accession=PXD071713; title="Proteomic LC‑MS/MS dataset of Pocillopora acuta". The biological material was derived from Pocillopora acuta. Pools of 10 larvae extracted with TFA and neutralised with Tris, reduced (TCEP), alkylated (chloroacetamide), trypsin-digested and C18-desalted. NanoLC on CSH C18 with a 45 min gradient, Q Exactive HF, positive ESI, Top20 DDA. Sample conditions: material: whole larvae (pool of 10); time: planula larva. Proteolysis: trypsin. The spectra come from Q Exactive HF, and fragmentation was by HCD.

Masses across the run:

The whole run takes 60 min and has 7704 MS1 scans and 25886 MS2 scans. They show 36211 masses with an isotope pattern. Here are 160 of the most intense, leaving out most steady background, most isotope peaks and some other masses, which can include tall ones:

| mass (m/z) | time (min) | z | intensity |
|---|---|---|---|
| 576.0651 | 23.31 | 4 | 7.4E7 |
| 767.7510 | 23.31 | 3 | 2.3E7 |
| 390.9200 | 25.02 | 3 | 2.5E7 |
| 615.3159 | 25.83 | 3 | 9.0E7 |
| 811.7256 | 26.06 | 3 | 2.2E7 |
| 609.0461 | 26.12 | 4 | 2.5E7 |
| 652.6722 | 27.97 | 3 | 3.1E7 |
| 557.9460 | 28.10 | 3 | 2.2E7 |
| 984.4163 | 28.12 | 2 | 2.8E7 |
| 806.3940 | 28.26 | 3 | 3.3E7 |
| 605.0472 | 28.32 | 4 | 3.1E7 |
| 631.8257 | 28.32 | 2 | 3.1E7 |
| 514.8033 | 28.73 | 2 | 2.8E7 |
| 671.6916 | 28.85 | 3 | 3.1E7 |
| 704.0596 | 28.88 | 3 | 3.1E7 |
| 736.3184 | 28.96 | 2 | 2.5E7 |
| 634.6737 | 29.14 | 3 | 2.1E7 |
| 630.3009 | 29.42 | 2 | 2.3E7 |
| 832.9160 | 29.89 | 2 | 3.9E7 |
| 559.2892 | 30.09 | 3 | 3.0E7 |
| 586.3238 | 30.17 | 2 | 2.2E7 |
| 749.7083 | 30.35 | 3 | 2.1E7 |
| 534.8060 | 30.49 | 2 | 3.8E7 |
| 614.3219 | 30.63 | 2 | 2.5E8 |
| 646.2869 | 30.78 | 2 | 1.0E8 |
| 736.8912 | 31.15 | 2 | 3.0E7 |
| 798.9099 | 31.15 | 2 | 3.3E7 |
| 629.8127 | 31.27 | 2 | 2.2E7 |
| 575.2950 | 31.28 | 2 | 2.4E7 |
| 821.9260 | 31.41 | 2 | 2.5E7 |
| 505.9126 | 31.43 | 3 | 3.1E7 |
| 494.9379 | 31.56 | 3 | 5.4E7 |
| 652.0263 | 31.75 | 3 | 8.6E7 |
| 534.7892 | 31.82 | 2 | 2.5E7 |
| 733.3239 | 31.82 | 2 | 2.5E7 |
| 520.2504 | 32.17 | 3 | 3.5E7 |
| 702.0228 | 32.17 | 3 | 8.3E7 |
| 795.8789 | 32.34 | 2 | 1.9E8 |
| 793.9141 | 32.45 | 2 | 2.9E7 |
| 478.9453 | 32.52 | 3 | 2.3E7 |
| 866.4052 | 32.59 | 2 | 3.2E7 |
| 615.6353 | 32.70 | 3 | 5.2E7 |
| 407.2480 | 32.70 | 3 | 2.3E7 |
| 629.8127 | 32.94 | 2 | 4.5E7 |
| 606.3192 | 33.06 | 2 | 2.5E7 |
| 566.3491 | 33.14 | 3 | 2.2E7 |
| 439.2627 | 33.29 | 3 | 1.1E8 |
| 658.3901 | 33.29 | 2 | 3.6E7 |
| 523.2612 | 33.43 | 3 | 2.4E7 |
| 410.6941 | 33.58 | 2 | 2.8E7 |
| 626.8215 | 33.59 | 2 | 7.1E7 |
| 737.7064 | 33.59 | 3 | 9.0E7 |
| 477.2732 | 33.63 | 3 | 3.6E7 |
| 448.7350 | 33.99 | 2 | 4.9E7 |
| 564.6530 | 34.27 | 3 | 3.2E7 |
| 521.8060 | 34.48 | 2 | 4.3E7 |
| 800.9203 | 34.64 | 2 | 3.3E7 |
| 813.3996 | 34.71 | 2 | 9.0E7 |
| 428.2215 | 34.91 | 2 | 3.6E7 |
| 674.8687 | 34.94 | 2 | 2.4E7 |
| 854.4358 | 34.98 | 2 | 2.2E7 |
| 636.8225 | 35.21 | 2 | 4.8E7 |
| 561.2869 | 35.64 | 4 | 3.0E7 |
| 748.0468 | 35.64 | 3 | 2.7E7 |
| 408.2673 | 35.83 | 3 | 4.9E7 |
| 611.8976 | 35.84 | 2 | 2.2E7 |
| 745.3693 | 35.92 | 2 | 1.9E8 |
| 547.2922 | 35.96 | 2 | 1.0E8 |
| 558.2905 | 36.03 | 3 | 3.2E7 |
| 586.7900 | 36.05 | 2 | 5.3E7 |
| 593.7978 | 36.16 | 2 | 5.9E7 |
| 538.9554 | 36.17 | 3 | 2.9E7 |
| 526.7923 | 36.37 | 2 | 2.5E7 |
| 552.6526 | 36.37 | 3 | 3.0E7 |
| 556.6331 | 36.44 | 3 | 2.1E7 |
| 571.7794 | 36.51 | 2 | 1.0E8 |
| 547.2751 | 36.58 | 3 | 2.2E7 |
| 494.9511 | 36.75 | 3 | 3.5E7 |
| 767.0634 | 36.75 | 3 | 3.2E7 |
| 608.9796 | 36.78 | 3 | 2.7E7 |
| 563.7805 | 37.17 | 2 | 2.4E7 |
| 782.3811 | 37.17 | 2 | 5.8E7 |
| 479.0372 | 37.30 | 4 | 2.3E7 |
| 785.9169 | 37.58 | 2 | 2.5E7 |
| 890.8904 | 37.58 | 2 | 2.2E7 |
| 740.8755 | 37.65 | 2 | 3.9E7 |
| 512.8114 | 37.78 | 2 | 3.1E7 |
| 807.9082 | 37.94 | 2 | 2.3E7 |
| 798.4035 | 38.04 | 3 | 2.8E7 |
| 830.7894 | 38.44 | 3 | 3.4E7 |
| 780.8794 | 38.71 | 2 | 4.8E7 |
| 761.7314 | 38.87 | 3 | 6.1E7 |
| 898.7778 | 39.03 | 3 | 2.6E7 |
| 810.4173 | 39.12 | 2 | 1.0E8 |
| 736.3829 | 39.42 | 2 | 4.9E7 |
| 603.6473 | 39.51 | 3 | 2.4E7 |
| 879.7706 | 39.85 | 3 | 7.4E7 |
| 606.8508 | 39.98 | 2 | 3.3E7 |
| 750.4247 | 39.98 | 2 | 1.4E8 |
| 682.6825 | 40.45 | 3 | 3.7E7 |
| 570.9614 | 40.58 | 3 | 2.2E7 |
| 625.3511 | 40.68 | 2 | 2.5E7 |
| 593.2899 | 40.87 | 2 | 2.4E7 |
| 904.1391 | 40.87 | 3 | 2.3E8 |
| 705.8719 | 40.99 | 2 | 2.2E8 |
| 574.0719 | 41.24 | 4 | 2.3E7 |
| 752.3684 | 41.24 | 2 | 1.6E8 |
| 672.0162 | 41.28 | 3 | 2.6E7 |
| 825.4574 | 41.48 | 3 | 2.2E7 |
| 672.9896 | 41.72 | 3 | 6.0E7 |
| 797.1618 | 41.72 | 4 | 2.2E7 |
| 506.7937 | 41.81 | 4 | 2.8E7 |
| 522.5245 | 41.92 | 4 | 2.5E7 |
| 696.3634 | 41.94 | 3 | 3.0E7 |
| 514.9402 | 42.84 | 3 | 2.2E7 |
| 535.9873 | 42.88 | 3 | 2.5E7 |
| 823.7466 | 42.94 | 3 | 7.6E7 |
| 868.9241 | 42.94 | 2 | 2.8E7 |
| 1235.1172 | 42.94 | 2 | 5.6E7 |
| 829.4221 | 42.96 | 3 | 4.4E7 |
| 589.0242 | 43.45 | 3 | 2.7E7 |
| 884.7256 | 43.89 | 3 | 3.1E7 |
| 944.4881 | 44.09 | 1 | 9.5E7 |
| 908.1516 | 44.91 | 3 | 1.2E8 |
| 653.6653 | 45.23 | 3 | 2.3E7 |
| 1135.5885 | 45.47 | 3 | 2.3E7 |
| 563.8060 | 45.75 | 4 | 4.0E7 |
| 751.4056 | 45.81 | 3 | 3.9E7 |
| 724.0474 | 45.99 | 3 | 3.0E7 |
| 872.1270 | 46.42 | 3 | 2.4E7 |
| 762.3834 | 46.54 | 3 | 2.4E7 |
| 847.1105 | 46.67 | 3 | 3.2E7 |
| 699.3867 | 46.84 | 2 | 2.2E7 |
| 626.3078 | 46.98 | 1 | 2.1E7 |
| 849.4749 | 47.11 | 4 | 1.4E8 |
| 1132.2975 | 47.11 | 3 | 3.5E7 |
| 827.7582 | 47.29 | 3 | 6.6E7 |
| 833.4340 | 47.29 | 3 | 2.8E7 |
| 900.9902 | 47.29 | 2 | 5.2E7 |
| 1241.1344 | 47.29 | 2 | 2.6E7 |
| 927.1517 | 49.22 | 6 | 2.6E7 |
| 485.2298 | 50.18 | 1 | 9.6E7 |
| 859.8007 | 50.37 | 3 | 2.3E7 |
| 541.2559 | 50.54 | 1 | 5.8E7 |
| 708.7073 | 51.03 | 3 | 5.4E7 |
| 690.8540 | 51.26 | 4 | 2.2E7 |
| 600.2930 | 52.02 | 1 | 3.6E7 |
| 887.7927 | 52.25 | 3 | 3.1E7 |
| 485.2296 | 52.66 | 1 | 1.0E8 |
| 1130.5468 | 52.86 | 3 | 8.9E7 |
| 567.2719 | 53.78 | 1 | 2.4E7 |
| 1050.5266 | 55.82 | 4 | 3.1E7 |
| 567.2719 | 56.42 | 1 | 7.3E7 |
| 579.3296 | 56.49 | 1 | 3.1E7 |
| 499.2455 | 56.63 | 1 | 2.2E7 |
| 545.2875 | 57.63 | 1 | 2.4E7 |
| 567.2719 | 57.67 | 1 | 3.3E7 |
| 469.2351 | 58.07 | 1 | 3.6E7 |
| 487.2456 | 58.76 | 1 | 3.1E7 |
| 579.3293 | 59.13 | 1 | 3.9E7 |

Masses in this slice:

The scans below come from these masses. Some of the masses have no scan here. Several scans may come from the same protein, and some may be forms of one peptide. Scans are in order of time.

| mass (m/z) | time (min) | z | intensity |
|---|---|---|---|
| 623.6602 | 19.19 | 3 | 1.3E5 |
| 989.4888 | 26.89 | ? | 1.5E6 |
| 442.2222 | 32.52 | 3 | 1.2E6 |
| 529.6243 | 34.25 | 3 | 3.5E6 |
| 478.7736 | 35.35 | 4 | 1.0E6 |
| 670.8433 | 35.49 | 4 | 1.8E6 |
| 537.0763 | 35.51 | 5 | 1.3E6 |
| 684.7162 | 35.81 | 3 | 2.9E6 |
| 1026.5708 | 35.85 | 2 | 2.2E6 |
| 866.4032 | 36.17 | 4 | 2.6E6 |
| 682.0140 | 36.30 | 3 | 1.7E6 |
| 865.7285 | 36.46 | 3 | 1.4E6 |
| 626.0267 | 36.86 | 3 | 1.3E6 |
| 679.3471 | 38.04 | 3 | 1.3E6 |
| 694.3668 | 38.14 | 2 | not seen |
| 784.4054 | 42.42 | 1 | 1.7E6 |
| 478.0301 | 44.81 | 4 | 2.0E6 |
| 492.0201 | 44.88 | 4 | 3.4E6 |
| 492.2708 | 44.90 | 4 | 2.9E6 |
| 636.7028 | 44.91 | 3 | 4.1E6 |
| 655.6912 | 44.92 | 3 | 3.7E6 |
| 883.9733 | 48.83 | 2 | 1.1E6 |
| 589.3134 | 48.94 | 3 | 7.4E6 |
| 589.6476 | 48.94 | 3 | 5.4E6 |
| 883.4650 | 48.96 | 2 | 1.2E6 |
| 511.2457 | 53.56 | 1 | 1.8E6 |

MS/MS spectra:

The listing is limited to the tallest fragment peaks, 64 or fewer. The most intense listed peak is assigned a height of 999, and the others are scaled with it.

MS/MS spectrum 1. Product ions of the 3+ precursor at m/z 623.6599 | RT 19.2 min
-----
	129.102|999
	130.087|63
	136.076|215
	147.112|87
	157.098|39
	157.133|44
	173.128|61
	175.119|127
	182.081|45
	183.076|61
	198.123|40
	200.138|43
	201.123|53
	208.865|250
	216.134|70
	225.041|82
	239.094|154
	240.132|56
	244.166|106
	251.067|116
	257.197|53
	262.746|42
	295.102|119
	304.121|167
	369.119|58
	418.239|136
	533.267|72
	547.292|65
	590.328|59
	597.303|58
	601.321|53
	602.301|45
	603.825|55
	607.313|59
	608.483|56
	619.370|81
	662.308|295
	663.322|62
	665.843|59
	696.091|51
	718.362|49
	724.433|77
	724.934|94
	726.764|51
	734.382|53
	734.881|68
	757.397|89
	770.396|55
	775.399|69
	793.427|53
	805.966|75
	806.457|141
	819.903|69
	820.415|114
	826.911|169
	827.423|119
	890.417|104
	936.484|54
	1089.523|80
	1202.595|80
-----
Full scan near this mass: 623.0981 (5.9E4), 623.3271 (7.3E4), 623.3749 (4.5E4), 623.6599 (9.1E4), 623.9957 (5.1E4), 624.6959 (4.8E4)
Potential peptides: {"SKNAHKLAQDIEDATAR selected as M+1": "confident, 99%"}
Protein: ILEI/PANDER domain-containing protein (pdam_00008832, A0A3M6URZ4, Pocillopora damicornis)
Annotated peaks: 175.119 is y1, 198.123 is b2-H2O, 216.134 is b2, 418.239 is y4, 533.267 is y5, 547.292 is b10++, 603.825 is b11++, 662.308 is y6, 665.843 is y12++, 734.382 is y13++, 734.881 is y13++ iso1, 757.397 is y7-H2O, 775.399 is y7, 826.911 is y15++, 890.417 is y8, 1089.523 is y10, 1202.595 is y11

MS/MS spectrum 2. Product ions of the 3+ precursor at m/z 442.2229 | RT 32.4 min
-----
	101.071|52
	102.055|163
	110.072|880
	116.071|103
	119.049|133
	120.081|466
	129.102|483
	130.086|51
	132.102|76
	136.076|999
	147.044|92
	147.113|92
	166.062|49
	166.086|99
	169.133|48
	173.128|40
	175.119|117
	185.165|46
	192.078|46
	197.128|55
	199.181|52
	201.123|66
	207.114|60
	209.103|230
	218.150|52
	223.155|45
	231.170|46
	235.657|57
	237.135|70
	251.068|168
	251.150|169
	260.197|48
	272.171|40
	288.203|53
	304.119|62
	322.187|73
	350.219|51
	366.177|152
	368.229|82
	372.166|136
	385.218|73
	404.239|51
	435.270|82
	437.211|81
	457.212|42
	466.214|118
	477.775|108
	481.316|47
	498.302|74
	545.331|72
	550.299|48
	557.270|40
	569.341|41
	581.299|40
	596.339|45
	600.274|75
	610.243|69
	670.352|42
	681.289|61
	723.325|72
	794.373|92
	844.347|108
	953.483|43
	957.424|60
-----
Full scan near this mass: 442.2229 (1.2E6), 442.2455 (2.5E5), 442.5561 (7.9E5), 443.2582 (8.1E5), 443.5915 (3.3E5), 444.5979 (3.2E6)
Potential peptides: {"YAHLDEDLHVL": "confident, 98%"}
Protein: K Homology domain-containing protein (pdam_00024263, A0A3M6U2R4, Pocillopora damicornis)
Annotated peaks: 102.055 is E immonium, 110.072 is H immonium, 132.102 is y1, 136.076 is Y immonium, 207.114 is a2, 231.170 is y2, 322.187 is internal AHL, 350.219 is y3-H2O, 366.177 is internal HLD, 368.229 is y3, 372.166 is b3, 437.211 is internal AHLD, 481.316 is y4, 581.299 is y10++, 596.339 is y5, 600.274 is b5, 844.347 is b7, 953.483 is y8, 957.424 is b8

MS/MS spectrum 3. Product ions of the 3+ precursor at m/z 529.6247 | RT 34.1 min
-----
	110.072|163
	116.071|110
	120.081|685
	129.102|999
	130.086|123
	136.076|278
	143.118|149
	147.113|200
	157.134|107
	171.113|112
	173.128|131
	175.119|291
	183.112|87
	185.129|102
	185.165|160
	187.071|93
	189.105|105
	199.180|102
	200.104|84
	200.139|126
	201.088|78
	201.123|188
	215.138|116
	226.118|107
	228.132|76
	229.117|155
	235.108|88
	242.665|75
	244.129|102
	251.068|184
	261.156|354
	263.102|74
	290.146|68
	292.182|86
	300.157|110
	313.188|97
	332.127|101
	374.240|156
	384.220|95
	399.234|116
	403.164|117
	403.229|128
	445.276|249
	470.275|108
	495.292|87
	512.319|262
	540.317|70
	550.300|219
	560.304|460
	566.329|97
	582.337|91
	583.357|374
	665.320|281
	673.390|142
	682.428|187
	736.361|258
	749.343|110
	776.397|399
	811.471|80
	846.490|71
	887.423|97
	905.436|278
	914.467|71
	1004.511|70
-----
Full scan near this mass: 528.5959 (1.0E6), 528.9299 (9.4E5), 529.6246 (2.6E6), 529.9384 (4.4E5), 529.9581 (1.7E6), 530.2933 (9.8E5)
Potential peptides: {"AKAQIAVECLDALNK": "fairly confident, 90%"}
Protein: F-ATPase delta subunit (pdam_00012251, A0A3M6TJ77, Pocillopora damicornis)
Annotated peaks: 129.102 is y1-H2O, 130.086 is y1-NH3, 147.113 is y1, 183.112 is b2-NH3, 200.139 is b2, 244.129 is y2-NH3, 261.156 is y2, 292.182 is b6++, 300.157 is internal AVE, 313.188 is internal AQI, 332.127 is internal VEC, 374.240 is y3, 399.234 is b4, 403.164 is internal AVEC, 445.276 is y4, 495.292 is b5-NH3, 512.319 is b5, 560.304 is y5, 566.329 is b6-NH3, 583.357 is b6, 673.390 is y6, 682.428 is b7, 776.397 is y7, 811.471 is b8, 887.423 is y8-H2O, 905.436 is y8, 1004.511 is y9
Probable second peptide in the scan: TKDFEQVADFIDR (3+), giving 175.119 is y1, 290.146 is y2, 403.229 is y3, 550.300 is y4, 736.361 is y6, 749.343 is b6

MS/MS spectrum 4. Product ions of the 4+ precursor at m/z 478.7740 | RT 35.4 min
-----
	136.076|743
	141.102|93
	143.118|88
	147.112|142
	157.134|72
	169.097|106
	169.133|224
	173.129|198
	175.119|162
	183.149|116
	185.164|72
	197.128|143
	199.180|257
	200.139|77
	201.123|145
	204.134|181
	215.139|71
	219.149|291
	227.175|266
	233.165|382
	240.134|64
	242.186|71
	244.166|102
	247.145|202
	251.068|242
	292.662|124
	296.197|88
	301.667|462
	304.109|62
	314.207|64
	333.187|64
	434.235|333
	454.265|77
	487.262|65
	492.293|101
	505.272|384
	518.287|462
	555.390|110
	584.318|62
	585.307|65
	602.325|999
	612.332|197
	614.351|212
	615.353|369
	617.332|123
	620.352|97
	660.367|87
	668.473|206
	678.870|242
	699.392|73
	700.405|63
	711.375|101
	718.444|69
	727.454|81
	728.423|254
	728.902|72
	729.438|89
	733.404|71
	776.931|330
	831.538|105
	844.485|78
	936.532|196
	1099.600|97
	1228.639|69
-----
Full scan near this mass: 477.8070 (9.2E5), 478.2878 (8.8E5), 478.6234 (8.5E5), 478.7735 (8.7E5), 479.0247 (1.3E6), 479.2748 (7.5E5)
Potential peptides: {"VFIPVKEYPKFNFVGK": "confident, 99%"}
Protein: K Homology domain-containing protein (pdam_00024263, A0A3M6U2R4, Pocillopora damicornis)
Annotated peaks: 136.076 is Y immonium, 147.112 is y1, 204.134 is y2, 219.149 is a2, 247.145 is b2, 454.265 is internal PVKE, 518.287 is y13+++, 617.332 is internal PVKEY, 678.870 is y11++, 733.404 is internal PKFNFV, 776.931 is y13++, 936.532 is y8, 1099.600 is y9, 1228.639 is y10

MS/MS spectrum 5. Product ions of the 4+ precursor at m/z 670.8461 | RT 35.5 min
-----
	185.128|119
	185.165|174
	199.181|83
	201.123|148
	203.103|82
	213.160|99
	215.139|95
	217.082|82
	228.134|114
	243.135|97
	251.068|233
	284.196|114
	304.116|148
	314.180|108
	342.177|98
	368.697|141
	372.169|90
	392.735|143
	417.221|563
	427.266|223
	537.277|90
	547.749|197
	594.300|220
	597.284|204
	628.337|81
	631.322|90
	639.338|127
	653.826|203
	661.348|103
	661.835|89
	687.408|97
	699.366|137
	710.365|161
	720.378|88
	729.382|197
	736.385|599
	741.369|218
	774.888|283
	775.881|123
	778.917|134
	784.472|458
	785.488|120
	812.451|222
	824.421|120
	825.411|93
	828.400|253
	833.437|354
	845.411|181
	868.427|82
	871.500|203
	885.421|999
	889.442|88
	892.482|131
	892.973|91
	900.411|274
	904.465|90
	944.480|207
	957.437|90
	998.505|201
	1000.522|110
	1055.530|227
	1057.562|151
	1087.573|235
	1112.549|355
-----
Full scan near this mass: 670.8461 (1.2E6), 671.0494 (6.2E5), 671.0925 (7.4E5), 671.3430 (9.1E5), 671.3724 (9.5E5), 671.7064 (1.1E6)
Potential peptides: {"YAHLDEDLHVLIEVEAPPGQAHAR": "fairly confident, 90%"}
Protein: K Homology domain-containing protein (pdam_00024263, A0A3M6U2R4, Pocillopora damicornis)
Annotated peaks: 368.697 is y7++, 372.169 is b3, 417.221 is y8++, 547.749 is b9++, 597.284 is b10++, 631.322 is y12++, 639.338 is y6, 653.826 is b11++, 710.365 is b12++, 736.385 is y7, 774.888 is b13++, 824.421 is b14++, 833.437 is y8, 904.465 is y9, 957.437 is b8

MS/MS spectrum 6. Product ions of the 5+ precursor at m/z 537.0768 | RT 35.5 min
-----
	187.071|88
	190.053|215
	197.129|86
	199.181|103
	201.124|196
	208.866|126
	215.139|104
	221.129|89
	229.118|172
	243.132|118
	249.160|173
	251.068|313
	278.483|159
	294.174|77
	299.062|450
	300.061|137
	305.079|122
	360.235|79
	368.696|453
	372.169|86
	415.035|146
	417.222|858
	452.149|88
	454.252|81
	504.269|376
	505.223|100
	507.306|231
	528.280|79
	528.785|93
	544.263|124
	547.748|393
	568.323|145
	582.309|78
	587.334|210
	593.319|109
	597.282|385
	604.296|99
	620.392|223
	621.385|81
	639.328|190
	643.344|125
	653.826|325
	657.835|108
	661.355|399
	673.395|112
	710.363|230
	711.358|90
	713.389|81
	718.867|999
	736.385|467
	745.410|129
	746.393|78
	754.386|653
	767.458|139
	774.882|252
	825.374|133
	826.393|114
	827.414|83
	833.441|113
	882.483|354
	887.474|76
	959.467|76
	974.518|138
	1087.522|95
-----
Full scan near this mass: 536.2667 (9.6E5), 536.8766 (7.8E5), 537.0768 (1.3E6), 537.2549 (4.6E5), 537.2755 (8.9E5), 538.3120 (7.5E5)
Potential peptides: {"YAHLDEDLHVLIEVEAPPGQAHAR selected as M+1": "confident, 99%"}
Protein: K Homology domain-containing protein (pdam_00024263, A0A3M6U2R4, Pocillopora damicornis)
Annotated peaks: 243.132 is b4++, 278.483 is y8+++, 368.696 is y7++, 372.169 is b3, 417.222 is y8++, 454.252 is y4, 547.748 is b9++, 582.309 is y5, 597.282 is b10++, 639.328 is y6, 653.826 is b11++, 710.363 is b12++, 736.385 is y7, 774.882 is b13++, 833.441 is y8

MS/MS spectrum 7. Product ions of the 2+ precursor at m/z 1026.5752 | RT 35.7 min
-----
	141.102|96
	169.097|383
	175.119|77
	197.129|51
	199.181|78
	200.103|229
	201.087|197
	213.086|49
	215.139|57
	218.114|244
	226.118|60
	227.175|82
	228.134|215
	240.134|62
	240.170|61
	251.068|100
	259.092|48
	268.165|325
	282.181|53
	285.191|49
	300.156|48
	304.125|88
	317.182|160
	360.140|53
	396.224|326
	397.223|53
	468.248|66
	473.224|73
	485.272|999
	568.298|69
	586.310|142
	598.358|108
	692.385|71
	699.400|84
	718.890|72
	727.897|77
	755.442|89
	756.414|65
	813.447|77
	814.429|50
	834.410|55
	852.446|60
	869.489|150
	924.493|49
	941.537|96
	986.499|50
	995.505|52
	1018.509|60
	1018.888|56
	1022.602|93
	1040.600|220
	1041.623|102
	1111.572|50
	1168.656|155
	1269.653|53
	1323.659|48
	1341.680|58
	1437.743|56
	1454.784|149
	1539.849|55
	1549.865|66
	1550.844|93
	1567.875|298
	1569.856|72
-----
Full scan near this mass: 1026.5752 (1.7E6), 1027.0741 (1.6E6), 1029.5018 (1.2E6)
Potential peptides: {"LLTEEINKVQTGGALPAVQA": "confident, 99%"}
Protein: K Homology domain-containing protein (pdam_00024263, A0A3M6U2R4, Pocillopora damicornis)
Annotated peaks: 141.102 is internal PA-CO, 169.097 is internal PA, 197.129 is internal LT-H2O, 199.181 is a2, 200.103 is y2-H2O, 201.087 is y2-NH3, 215.139 is internal LT, 218.114 is y2, 227.175 is b2, 228.134 is internal IN, 259.092 is internal EE, 268.165 is internal PAV, 282.181 is internal ALP, 300.156 is y3-NH3, 317.182 is y3, 360.140 is internal TEE, 396.224 is internal PAVQ, 468.248 is y5-NH3, 473.224 is internal LTEE, 485.272 is y5, 568.298 is b5-H2O, 586.310 is b5, 598.358 is y6, 692.385 is b13++, 699.400 is b6, 718.890 is b14-H2O++, 727.897 is b14++, 813.447 is b7, 924.493 is b8-NH3, 941.537 is b8, 995.505 is y11-NH3, 1022.602 is b9-H2O, 1040.600 is b9, 1168.656 is b10, 1437.743 is b14-NH3, 1454.784 is b14, 1549.865 is b15-H2O, 1550.844 is b15-NH3, 1567.875 is b15

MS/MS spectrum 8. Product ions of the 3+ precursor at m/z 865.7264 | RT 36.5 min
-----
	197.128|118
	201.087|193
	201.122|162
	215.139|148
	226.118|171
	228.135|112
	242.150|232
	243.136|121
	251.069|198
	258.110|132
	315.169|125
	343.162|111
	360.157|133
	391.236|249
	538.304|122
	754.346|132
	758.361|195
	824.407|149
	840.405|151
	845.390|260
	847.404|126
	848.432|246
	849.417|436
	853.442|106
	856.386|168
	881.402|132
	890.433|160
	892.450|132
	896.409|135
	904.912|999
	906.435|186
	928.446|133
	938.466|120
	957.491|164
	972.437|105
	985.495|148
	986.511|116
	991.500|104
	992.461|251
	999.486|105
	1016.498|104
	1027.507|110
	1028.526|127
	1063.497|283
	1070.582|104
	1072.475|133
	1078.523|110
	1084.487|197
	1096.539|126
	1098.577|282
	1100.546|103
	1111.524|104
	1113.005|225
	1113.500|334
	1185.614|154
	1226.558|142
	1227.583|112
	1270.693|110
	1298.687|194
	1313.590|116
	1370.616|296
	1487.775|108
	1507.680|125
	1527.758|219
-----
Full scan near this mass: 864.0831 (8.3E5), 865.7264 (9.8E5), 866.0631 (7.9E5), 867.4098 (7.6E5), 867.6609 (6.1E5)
Potential peptides: {"LGAEGPFDPGFHGSYAFSGCTGPAPR": "fairly confident, 90%"}
Protein: ILEI/PANDER domain-containing protein (pdam_00008832, A0A3M6URZ4, Pocillopora damicornis)
Annotated peaks: 226.118 is internal GPA, 242.150 is b3, 258.110 is internal GAE, 360.157 is internal PFD, 754.346 is y15++, 758.361 is y8, 845.390 is y9, 856.386 is y17++, 904.912 is y18++, 992.461 is y10, 1063.497 is y11, 1084.487 is y21++, 1113.005 is y22++, 1113.500 is y22++ iso1, 1226.558 is y12, 1313.590 is y13, 1370.616 is y14, 1507.680 is y15

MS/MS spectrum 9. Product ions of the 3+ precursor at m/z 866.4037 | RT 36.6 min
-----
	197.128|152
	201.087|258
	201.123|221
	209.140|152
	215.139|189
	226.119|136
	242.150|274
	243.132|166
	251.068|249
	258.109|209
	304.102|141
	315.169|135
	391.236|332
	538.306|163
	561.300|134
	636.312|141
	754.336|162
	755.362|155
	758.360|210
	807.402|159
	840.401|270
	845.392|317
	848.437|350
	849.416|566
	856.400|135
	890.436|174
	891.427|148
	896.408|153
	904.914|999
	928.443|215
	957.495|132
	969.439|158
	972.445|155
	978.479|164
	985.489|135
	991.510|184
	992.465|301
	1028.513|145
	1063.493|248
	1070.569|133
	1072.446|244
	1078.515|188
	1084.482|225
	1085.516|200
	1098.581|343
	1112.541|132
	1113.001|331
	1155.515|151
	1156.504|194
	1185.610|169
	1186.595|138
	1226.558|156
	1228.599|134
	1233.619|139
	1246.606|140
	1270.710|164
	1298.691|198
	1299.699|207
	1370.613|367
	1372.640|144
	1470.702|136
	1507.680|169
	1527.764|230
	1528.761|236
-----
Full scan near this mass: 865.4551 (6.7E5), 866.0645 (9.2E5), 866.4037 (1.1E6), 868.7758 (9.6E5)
Potential peptides: {"LGAEGPFDPGFHGSYAFSGCTGPAPR selected as M+2": "fairly confident, 90%"}
Protein: ILEI/PANDER domain-containing protein (pdam_00008832, A0A3M6URZ4, Pocillopora damicornis)
Annotated peaks: 226.119 is internal GPA, 242.150 is b3, 258.109 is internal GAE, 754.336 is y15++, 758.360 is y8, 845.392 is y9, 856.400 is y17++, 896.408 is y18-NH3++, 904.914 is y18++, 992.465 is y10, 1063.493 is y11, 1084.482 is y21++, 1113.001 is y22++, 1226.558 is y12, 1370.613 is y14, 1507.680 is y15

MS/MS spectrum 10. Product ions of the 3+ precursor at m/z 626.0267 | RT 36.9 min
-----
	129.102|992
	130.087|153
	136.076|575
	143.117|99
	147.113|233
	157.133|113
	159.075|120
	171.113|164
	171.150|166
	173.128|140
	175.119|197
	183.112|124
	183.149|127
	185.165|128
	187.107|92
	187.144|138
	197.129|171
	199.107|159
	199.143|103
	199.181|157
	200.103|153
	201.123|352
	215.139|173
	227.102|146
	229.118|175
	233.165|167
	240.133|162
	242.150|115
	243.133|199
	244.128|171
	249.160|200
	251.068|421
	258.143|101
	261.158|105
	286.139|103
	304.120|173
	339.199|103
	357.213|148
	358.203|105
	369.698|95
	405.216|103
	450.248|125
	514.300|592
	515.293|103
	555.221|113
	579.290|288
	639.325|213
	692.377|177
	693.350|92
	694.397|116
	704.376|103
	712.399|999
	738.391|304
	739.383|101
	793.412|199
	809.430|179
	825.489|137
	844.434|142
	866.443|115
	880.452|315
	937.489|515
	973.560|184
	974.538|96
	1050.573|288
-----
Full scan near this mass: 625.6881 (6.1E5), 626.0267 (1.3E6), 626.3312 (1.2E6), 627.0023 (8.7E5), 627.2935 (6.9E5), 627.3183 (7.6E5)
Potential peptides: {"YHGPAIVAQLIPTPAAQK selected as M+1": "fairly confident, 90%"}
Protein: ILEI/PANDER domain-containing protein (pdam_00008832, A0A3M6URZ4, Pocillopora damicornis)
Annotated peaks: 129.102 is y1-H2O, 130.087 is y1-NH3, 136.076 is Y immonium, 147.113 is y1, 240.133 is internal PAA, 258.143 is y2-NH3, 369.698 is b7++, 405.216 is b8++, 514.300 is y5, 639.325 is b6, 712.399 is y7, 738.391 is b7, 809.430 is b8, 825.489 is y8, 937.489 is b9, 1050.573 is b10

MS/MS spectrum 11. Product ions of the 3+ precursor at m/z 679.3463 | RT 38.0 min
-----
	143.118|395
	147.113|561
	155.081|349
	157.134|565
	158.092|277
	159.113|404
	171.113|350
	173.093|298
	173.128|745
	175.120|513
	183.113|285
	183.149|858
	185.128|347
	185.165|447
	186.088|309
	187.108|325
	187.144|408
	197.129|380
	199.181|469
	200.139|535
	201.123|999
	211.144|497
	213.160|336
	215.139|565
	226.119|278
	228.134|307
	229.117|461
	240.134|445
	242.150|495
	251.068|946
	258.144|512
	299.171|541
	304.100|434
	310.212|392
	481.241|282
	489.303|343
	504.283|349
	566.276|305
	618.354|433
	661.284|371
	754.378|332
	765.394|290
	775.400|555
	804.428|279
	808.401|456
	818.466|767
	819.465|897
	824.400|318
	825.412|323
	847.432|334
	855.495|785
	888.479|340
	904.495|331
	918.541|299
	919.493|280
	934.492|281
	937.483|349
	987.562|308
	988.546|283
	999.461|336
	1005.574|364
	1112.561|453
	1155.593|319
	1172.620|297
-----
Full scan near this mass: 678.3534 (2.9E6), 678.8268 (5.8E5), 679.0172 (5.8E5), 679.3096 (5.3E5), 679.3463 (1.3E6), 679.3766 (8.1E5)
Potential peptides: {"LDLGFAISIGSSDADANLQK selected as M+1": "doubtful, 20%", "VPANDKEALSSSLMGIFEK": "doubtful, 15%", "LDLGFAISIGSSDADAN(deam)LQK": "doubtful, 5%"}
Protein: Agrin (pdam_00018672, A0A3M6UMQ2, Pocillopora damicornis), if the peptide is right
Annotated peaks under the best match: 147.113 is y1, 201.123 is a2, 229.117 is b2, 258.144 is y2-NH3, 481.241 is y9++, 847.432 is y17++, 987.562 is b10

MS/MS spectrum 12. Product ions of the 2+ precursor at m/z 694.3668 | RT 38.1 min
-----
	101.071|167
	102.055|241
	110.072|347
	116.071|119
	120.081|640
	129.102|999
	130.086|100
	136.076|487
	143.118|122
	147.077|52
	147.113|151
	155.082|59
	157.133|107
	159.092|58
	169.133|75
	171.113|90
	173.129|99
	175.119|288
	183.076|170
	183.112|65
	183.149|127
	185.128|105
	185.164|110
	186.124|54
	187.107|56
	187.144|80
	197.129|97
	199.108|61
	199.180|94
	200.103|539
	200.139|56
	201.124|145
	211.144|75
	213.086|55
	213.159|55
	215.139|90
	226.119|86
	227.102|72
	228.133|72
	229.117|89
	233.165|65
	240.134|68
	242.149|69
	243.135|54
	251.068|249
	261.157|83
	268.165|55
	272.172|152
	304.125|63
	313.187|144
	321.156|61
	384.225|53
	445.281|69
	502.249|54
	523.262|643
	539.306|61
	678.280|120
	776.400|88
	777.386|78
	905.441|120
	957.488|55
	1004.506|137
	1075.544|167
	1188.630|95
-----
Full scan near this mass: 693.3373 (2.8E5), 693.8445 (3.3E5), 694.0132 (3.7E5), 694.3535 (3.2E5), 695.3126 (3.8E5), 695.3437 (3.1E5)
Relative to scan 3, the neutral mass is about 199.13 Da lighter. Shared peaks include scan 3's y1, y2, y4, y7, y8 and y9. Moved by the same mass: scan 3's b4 to 200.103 (b2 here), b5 to 313.187 (b3 here), b6 to 384.225 (b4 here).
Potential peptides: {"AQIAVECLDALNK": "fairly confident, 90%"}
Protein: F-ATPase delta subunit (pdam_00012251, A0A3M6TJ77, Pocillopora damicornis)
Annotated peaks: 101.071 is Q immonium, 102.055 is E immonium, 129.102 is y1-H2O, 130.086 is y1-NH3, 147.113 is y1, 183.076 is b2-NH3, 200.103 is b2, 261.157 is y2, 313.187 is b3, 384.225 is b4, 445.281 is y4, 776.400 is y7, 905.441 is y8, 1004.506 is y9, 1075.544 is y10, 1188.630 is y11

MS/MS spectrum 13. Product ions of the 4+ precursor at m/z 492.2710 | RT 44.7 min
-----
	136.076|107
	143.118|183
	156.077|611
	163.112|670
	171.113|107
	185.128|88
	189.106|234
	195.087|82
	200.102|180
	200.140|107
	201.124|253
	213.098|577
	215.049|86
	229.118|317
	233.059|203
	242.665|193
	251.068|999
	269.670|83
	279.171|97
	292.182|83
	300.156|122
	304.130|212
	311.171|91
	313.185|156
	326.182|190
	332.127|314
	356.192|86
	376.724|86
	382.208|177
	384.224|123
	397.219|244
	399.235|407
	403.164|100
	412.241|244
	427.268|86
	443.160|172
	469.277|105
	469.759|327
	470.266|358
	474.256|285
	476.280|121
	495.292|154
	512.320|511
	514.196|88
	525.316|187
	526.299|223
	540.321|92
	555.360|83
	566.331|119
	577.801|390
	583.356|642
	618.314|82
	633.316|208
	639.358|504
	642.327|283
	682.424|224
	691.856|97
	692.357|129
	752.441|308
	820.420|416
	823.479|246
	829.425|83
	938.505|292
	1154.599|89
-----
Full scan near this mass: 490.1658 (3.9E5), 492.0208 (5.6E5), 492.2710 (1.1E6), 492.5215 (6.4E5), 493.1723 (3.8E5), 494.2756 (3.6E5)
Potential peptides: {"AKAQIAVECLDALNKALGH selected as M+1": "fairly confident, 90%"}
Protein: F-ATPase delta subunit (pdam_00012251, A0A3M6TJ77, Pocillopora damicornis)
Annotated peaks: 143.118 is internal AV-CO, 156.077 is y1, 171.113 is internal AV, 185.128 is internal IA, 195.087 is y2-H2O, 200.102 is internal AQ, 200.140 is b2, 201.124 is internal VE-CO, 213.098 is y2, 215.049 is internal EC-H2O, 229.118 is internal VE, 233.059 is internal EC, 292.182 is b6++, 300.156 is internal AVE, 313.185 is internal AQI, 326.182 is y3, 332.127 is internal VEC, 376.724 is y7++, 382.208 is b4-NH3, 384.224 is internal AQIA, 397.219 is y4, 399.235 is b4, 403.164 is internal AVEC, 412.241 is y8++, 427.268 is internal ALNK, 469.759 is y9++, 495.292 is b5-NH3, 512.320 is b5, 525.316 is y5, 526.299 is y10++, 555.360 is a6, 566.331 is b6-NH3, 577.801 is y11++, 583.356 is b6, 633.316 is y12-H2O++, 639.358 is y6, 642.327 is y12++, 682.424 is b7, 691.856 is y13++, 692.357 is y13++ iso1, 752.441 is y7, 823.479 is y8, 938.505 is y9, 1154.599 is y11

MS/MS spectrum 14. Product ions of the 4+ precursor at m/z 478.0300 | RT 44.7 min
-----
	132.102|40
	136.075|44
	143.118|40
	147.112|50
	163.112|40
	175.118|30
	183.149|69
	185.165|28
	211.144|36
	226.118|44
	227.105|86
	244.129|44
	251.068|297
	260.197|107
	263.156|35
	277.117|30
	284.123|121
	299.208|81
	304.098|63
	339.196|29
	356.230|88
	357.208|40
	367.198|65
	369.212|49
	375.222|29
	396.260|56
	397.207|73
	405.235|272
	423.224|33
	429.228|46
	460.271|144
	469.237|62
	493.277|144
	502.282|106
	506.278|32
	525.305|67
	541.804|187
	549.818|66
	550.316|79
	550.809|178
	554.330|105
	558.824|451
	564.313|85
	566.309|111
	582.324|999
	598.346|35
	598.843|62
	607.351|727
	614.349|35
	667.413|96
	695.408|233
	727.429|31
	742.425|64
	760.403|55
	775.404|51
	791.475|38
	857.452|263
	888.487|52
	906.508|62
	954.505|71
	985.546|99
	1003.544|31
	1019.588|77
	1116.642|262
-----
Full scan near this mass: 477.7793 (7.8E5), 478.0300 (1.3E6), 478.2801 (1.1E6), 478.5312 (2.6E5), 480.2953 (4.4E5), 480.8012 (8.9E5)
Potential peptides: unknown

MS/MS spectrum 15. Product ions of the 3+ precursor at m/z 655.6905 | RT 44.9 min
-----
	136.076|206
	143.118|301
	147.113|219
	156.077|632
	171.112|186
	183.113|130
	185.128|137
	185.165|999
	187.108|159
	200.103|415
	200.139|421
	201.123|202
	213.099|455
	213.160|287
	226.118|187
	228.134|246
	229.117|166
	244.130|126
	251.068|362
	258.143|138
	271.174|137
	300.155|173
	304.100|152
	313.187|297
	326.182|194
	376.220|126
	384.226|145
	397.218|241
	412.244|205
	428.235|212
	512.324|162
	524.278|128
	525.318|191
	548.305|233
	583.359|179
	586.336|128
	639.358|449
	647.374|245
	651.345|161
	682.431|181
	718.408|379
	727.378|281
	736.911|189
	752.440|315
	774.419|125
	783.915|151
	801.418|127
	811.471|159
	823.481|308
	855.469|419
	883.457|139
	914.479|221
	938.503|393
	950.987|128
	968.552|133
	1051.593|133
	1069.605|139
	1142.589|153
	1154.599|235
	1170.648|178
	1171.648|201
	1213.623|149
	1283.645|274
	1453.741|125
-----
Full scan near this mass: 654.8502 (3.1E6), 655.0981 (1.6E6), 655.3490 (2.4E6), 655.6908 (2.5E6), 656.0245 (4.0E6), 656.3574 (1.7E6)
Compared with scan 3, this peptide measures about 378.20 Da heavier. Recurring here: scan 3's b2, b5, b6, b7 and b8. Moved by the same mass: scan 3's y1 to 525.318 (y5 here), y2 to 639.358 (y6 here), y3 to 752.440 (y7 here), y4 to 823.481 (y8 here), y5 to 938.503 (y9 here).
Potential peptides: {"AKAQIAVECLDALNKALGH": "fairly confident, 90%"}
Protein: F-ATPase delta subunit (pdam_00012251, A0A3M6TJ77, Pocillopora damicornis)
Annotated peaks: 143.118 is internal AV-CO, 156.077 is y1, 171.112 is internal AV, 183.113 is b2-NH3, 185.128 is internal IA, 200.103 is internal AQ, 200.139 is b2, 201.123 is internal VE-CO, 213.099 is y2, 228.134 is internal LN, 229.117 is internal VE, 271.174 is b3, 300.155 is internal AVE, 313.187 is internal AQI, 326.182 is y3, 384.226 is internal AQIA, 397.218 is y4, 412.244 is y8++, 512.324 is b5, 525.318 is y5, 583.359 is b6, 639.358 is y6, 682.431 is b7, 727.378 is y14++, 752.440 is y7, 783.915 is y15++, 811.471 is b8, 823.481 is y8, 883.457 is y17++, 914.479 is b9, 938.503 is y9, 1051.593 is y10, 1142.589 is b11, 1154.599 is y11, 1213.623 is b12, 1283.645 is y12, 1453.741 is y14

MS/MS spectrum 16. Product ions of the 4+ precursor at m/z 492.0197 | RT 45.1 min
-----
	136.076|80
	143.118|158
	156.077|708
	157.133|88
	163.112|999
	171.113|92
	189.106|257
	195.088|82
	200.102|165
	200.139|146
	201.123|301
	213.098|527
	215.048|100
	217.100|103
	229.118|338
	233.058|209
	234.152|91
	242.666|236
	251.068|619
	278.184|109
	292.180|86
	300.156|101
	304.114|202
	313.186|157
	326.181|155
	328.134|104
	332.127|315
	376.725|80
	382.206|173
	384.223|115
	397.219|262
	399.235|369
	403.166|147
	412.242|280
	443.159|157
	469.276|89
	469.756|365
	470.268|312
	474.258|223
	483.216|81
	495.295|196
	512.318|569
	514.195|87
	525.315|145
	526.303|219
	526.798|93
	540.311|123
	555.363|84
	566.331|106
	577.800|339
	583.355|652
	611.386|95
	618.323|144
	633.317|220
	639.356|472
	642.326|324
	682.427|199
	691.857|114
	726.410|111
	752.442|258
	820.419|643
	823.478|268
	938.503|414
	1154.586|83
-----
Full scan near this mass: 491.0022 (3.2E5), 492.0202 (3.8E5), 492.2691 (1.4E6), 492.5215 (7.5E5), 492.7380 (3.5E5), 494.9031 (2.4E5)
Same neutral mass as scan 15, at another charge and at about the same time. Recurring here: scan 15's y4, y5, y6, y7, y8, y8++, y9 and y11.
Potential peptides: {"AKAQIAVECLDALNKALGH": "fairly confident, 90%"}
Protein: F-ATPase delta subunit (pdam_00012251, A0A3M6TJ77, Pocillopora damicornis)
Annotated peaks: 143.118 is internal AV-CO, 156.077 is y1, 171.113 is internal AV, 189.106 is internal CL-CO, 195.088 is y2-H2O, 200.102 is internal AQ, 200.139 is b2, 201.123 is internal VE-CO, 213.098 is y2, 215.048 is internal EC-H2O, 217.100 is internal CL, 229.118 is internal VE, 233.058 is internal EC, 292.180 is b6++, 300.156 is internal AVE, 313.186 is internal AQI, 326.181 is y3, 332.127 is internal VEC, 376.725 is y7++, 382.206 is b4-NH3, 384.223 is internal AQIA, 397.219 is y4, 399.235 is b4, 403.166 is internal AVEC, 412.242 is y8++, 469.756 is y9++, 474.258 is y18++++, 495.295 is b5-NH3, 512.318 is b5, 525.315 is y5, 526.303 is y10++, 555.363 is a6, 566.331 is b6-NH3, 577.800 is y11++, 583.355 is b6, 633.317 is y12-H2O++, 639.356 is y6, 642.326 is y12++, 682.427 is b7, 691.857 is y13++, 752.442 is y7, 823.478 is y8, 938.503 is y9, 1154.586 is y11

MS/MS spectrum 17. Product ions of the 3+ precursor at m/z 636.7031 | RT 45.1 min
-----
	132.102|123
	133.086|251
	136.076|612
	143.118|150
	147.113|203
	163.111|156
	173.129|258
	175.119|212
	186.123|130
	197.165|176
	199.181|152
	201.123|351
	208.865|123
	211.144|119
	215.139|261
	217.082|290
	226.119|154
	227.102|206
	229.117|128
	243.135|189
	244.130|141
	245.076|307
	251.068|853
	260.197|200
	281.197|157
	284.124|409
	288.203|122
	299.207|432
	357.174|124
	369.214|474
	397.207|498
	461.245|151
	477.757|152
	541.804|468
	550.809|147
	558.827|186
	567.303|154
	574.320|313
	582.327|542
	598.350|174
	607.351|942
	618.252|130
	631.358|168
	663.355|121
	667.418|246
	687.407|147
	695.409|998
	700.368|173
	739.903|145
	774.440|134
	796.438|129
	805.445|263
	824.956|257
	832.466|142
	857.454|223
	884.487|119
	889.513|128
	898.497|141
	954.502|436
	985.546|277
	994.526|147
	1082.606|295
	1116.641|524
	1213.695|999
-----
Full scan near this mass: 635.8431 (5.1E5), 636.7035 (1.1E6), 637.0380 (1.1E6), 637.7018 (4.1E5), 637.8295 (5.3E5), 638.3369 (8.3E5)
Potential peptides: unidentified

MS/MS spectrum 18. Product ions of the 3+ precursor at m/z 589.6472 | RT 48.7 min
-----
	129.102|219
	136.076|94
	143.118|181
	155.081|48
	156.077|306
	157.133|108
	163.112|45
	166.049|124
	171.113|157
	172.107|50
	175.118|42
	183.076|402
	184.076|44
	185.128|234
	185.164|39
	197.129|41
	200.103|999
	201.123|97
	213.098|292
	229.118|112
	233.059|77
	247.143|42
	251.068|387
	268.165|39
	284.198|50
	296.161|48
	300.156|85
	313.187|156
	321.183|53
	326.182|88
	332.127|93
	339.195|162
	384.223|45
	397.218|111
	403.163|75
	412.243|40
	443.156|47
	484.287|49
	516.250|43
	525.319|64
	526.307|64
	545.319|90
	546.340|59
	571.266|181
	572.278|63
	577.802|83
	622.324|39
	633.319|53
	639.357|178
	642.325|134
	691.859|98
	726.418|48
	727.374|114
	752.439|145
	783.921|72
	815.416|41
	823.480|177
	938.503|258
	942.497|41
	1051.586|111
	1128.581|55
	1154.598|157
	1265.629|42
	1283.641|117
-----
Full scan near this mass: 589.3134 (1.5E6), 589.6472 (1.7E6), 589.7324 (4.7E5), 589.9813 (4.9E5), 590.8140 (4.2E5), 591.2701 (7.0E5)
Potential peptides: {"AQIAVECLDALNKALGH selected as M+1": "fairly confident, 90%"}
Protein: F-ATPase delta subunit (pdam_00012251, A0A3M6TJ77, Pocillopora damicornis)
Annotated peaks: 143.118 is internal AV-CO, 156.077 is y1, 157.133 is internal IA-CO, 171.113 is internal AV, 172.107 is a2, 183.076 is b2-NH3, 185.128 is internal IA, 200.103 is b2, 201.123 is internal VE-CO, 213.098 is y2, 229.118 is internal VE, 233.059 is internal EC, 284.198 is internal IAV, 296.161 is b3-NH3, 300.156 is internal AVE, 313.187 is b3, 326.182 is y3, 332.127 is internal VEC, 384.223 is b4, 397.218 is y4, 403.163 is internal AVEC, 412.243 is y8++, 525.319 is y5, 577.802 is y11++, 633.319 is y12-H2O++, 639.357 is y6, 642.325 is y12++, 691.859 is y13++, 727.374 is y14++, 752.439 is y7, 783.921 is y15++, 823.480 is y8, 938.503 is y9, 1051.586 is y10, 1154.598 is y11, 1265.629 is y12-H2O, 1283.641 is y12

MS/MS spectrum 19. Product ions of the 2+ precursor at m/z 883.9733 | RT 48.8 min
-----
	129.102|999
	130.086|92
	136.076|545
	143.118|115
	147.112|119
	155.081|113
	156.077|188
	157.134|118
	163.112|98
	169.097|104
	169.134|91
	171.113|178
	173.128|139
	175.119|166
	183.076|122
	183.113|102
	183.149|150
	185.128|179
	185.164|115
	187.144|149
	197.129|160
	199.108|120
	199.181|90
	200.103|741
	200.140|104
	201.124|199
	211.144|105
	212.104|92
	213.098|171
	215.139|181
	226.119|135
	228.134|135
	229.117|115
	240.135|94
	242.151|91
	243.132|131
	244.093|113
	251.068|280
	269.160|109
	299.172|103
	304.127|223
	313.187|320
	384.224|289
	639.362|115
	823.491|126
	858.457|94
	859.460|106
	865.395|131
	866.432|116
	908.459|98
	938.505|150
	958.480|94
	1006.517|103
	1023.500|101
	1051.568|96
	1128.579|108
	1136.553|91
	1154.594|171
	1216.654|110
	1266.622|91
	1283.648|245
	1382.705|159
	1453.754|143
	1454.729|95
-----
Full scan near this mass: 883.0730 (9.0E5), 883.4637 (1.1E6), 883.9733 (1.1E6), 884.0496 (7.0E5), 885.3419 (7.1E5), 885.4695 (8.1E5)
Potential peptides: {"AQIAVECLDALNKALGH selected as M+1": "fairly confident, 90%"}
Protein: F-ATPase delta subunit (pdam_00012251, A0A3M6TJ77, Pocillopora damicornis)
Annotated peaks: 156.077 is y1, 183.076 is b2-NH3, 200.103 is b2, 213.098 is y2, 242.151 is internal ALG, 299.172 is internal ALN, 313.187 is b3, 384.224 is b4, 639.362 is y6, 938.505 is y9, 1154.594 is y11, 1266.622 is y12-NH3, 1283.648 is y12, 1382.705 is y13, 1453.754 is y14

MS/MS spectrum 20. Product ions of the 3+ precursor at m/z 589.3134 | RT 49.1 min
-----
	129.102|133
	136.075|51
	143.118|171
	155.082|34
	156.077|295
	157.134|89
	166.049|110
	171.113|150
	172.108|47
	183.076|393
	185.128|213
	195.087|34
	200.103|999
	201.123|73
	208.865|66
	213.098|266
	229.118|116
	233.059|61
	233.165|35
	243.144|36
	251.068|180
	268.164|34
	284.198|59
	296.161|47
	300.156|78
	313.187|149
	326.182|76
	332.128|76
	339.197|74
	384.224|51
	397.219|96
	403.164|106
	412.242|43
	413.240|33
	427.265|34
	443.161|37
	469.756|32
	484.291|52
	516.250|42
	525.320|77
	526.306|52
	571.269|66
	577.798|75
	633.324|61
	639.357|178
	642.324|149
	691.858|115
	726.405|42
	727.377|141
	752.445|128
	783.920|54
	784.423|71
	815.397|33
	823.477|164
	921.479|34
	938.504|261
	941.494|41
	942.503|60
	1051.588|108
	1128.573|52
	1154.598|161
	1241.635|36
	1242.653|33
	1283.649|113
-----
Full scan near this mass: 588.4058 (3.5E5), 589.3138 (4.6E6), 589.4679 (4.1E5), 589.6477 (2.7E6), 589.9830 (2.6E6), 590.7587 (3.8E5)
Against scan 15, the neutral mass is about 199.13 Da lighter. The peaks in common include that scan's y8, y8++, y9, y10, y11, y12, y14++ and y15++. Shifted by that mass: that scan's b5 to 313.187 (b3 here), b6 to 384.224 (b4 here).
Potential peptides: {"AQIAVECLDALNKALGH": "fairly confident, 90%"}
Protein: F-ATPase delta subunit (pdam_00012251, A0A3M6TJ77, Pocillopora damicornis)
Annotated peaks: 143.118 is internal AV-CO, 156.077 is y1, 157.134 is internal IA-CO, 171.113 is internal AV, 172.108 is a2, 183.076 is b2-NH3, 185.128 is internal IA, 195.087 is y2-H2O, 200.103 is b2, 201.123 is internal VE-CO, 213.098 is y2, 229.118 is internal VE, 233.059 is internal EC, 243.144 is internal NK, 284.198 is internal IAV, 296.161 is b3-NH3, 300.156 is internal AVE, 313.187 is b3, 326.182 is y3, 332.128 is internal VEC, 384.224 is b4, 397.219 is y4, 403.164 is internal AVEC, 412.242 is y8++, 413.240 is internal IAVE, 427.265 is internal ALNK, 469.756 is y9++, 577.798 is y11++, 633.324 is y12-H2O++, 639.357 is y6, 642.324 is y12++, 691.858 is y13++, 727.377 is y14++, 752.445 is y7, 783.920 is y15++, 784.423 is y15++ iso1, 823.477 is y8, 921.479 is y9-NH3, 938.504 is y9, 1051.588 is y10, 1154.598 is y11, 1283.649 is y12

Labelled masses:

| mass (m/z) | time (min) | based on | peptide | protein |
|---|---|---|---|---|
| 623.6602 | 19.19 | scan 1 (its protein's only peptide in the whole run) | SKNAHKLAQDIEDATAR selected as M+1 | ILEI/PANDER domain-containing protein (A0A3M6URZ4) (rests on one peptide) |
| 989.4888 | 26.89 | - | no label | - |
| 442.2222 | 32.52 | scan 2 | YAHLDEDLHVL | K Homology domain-containing protein (A0A3M6U2R4) |
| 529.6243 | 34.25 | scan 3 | AKAQIAVECLDALNK | F-ATPase delta subunit (A0A3M6TJ77) |
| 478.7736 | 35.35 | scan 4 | VFIPVKEYPKFNFVGK | K Homology domain-containing protein (A0A3M6U2R4) |
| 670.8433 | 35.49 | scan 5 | YAHLDEDLHVLIEVEAPPGQAHAR | K Homology domain-containing protein (A0A3M6U2R4) |
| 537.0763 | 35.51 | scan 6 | YAHLDEDLHVLIEVEAPPGQAHAR selected as M+1 | K Homology domain-containing protein (A0A3M6U2R4) |
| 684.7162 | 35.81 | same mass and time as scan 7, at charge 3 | LLTEEINKVQTGGALPAVQA | K Homology domain-containing protein (A0A3M6U2R4) |
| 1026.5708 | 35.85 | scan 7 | LLTEEINKVQTGGALPAVQA | K Homology domain-containing protein (A0A3M6U2R4) |
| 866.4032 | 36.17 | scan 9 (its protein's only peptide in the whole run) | LGAEGPFDPGFHGSYAFSGCTGPAPR selected as M+2 | ILEI/PANDER domain-containing protein (A0A3M6URZ4) (rests on one peptide) |
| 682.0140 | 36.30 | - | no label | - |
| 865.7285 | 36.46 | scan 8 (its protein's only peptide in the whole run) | LGAEGPFDPGFHGSYAFSGCTGPAPR | ILEI/PANDER domain-containing protein (A0A3M6URZ4) (rests on one peptide) |
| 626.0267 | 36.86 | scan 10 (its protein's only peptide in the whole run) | YHGPAIVAQLIPTPAAQK selected as M+1 | ILEI/PANDER domain-containing protein (A0A3M6URZ4) (rests on one peptide) |
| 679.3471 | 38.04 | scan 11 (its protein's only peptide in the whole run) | LDLGFAISIGSSDADANLQK selected as M+1 (only a guess) | Agrin (A0A3M6UMQ2), if the peptide is right (rests on one peptide) |
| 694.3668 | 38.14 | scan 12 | AQIAVECLDALNK | F-ATPase delta subunit (A0A3M6TJ77) |
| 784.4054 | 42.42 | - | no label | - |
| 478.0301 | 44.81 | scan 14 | no label | - |
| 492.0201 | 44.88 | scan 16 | AKAQIAVECLDALNKALGH | F-ATPase delta subunit (A0A3M6TJ77) |
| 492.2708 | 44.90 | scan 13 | AKAQIAVECLDALNKALGH selected as M+1 | F-ATPase delta subunit (A0A3M6TJ77) |
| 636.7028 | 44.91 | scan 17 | no label | - |
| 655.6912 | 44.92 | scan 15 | AKAQIAVECLDALNKALGH | F-ATPase delta subunit (A0A3M6TJ77) |
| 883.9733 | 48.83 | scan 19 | AQIAVECLDALNKALGH selected as M+1 | F-ATPase delta subunit (A0A3M6TJ77) |
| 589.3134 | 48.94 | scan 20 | AQIAVECLDALNKALGH | F-ATPase delta subunit (A0A3M6TJ77) |
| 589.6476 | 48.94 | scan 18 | AQIAVECLDALNKALGH selected as M+1 | F-ATPase delta subunit (A0A3M6TJ77) |
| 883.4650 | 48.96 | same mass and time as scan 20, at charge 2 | AQIAVECLDALNKALGH | F-ATPase delta subunit (A0A3M6TJ77) |
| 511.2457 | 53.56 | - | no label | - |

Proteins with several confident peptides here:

- Scans 1, 8, 9 and 10: 3 peptides of ILEI/PANDER domain-containing protein (pdam_00008832, A0A3M6URZ4, Pocillopora damicornis). These scans cover residues 61-77, 719-744 and 755-772 of its 1215 residues.
- Scans 2, 4, 5, 6 and 7: 4 peptides of K Homology domain-containing protein (pdam_00024263, A0A3M6U2R4, Pocillopora damicornis). These scans cover residues 81-100, 170-185 and 237-260 of its 402 residues.
- Scans 3, 12, 13, 15, 16, 18, 19 and 20: 4 peptides of F-ATPase delta subunit (pdam_00012251, A0A3M6TJ77, Pocillopora damicornis). These scans cover residues 144-162 of its 162 residues.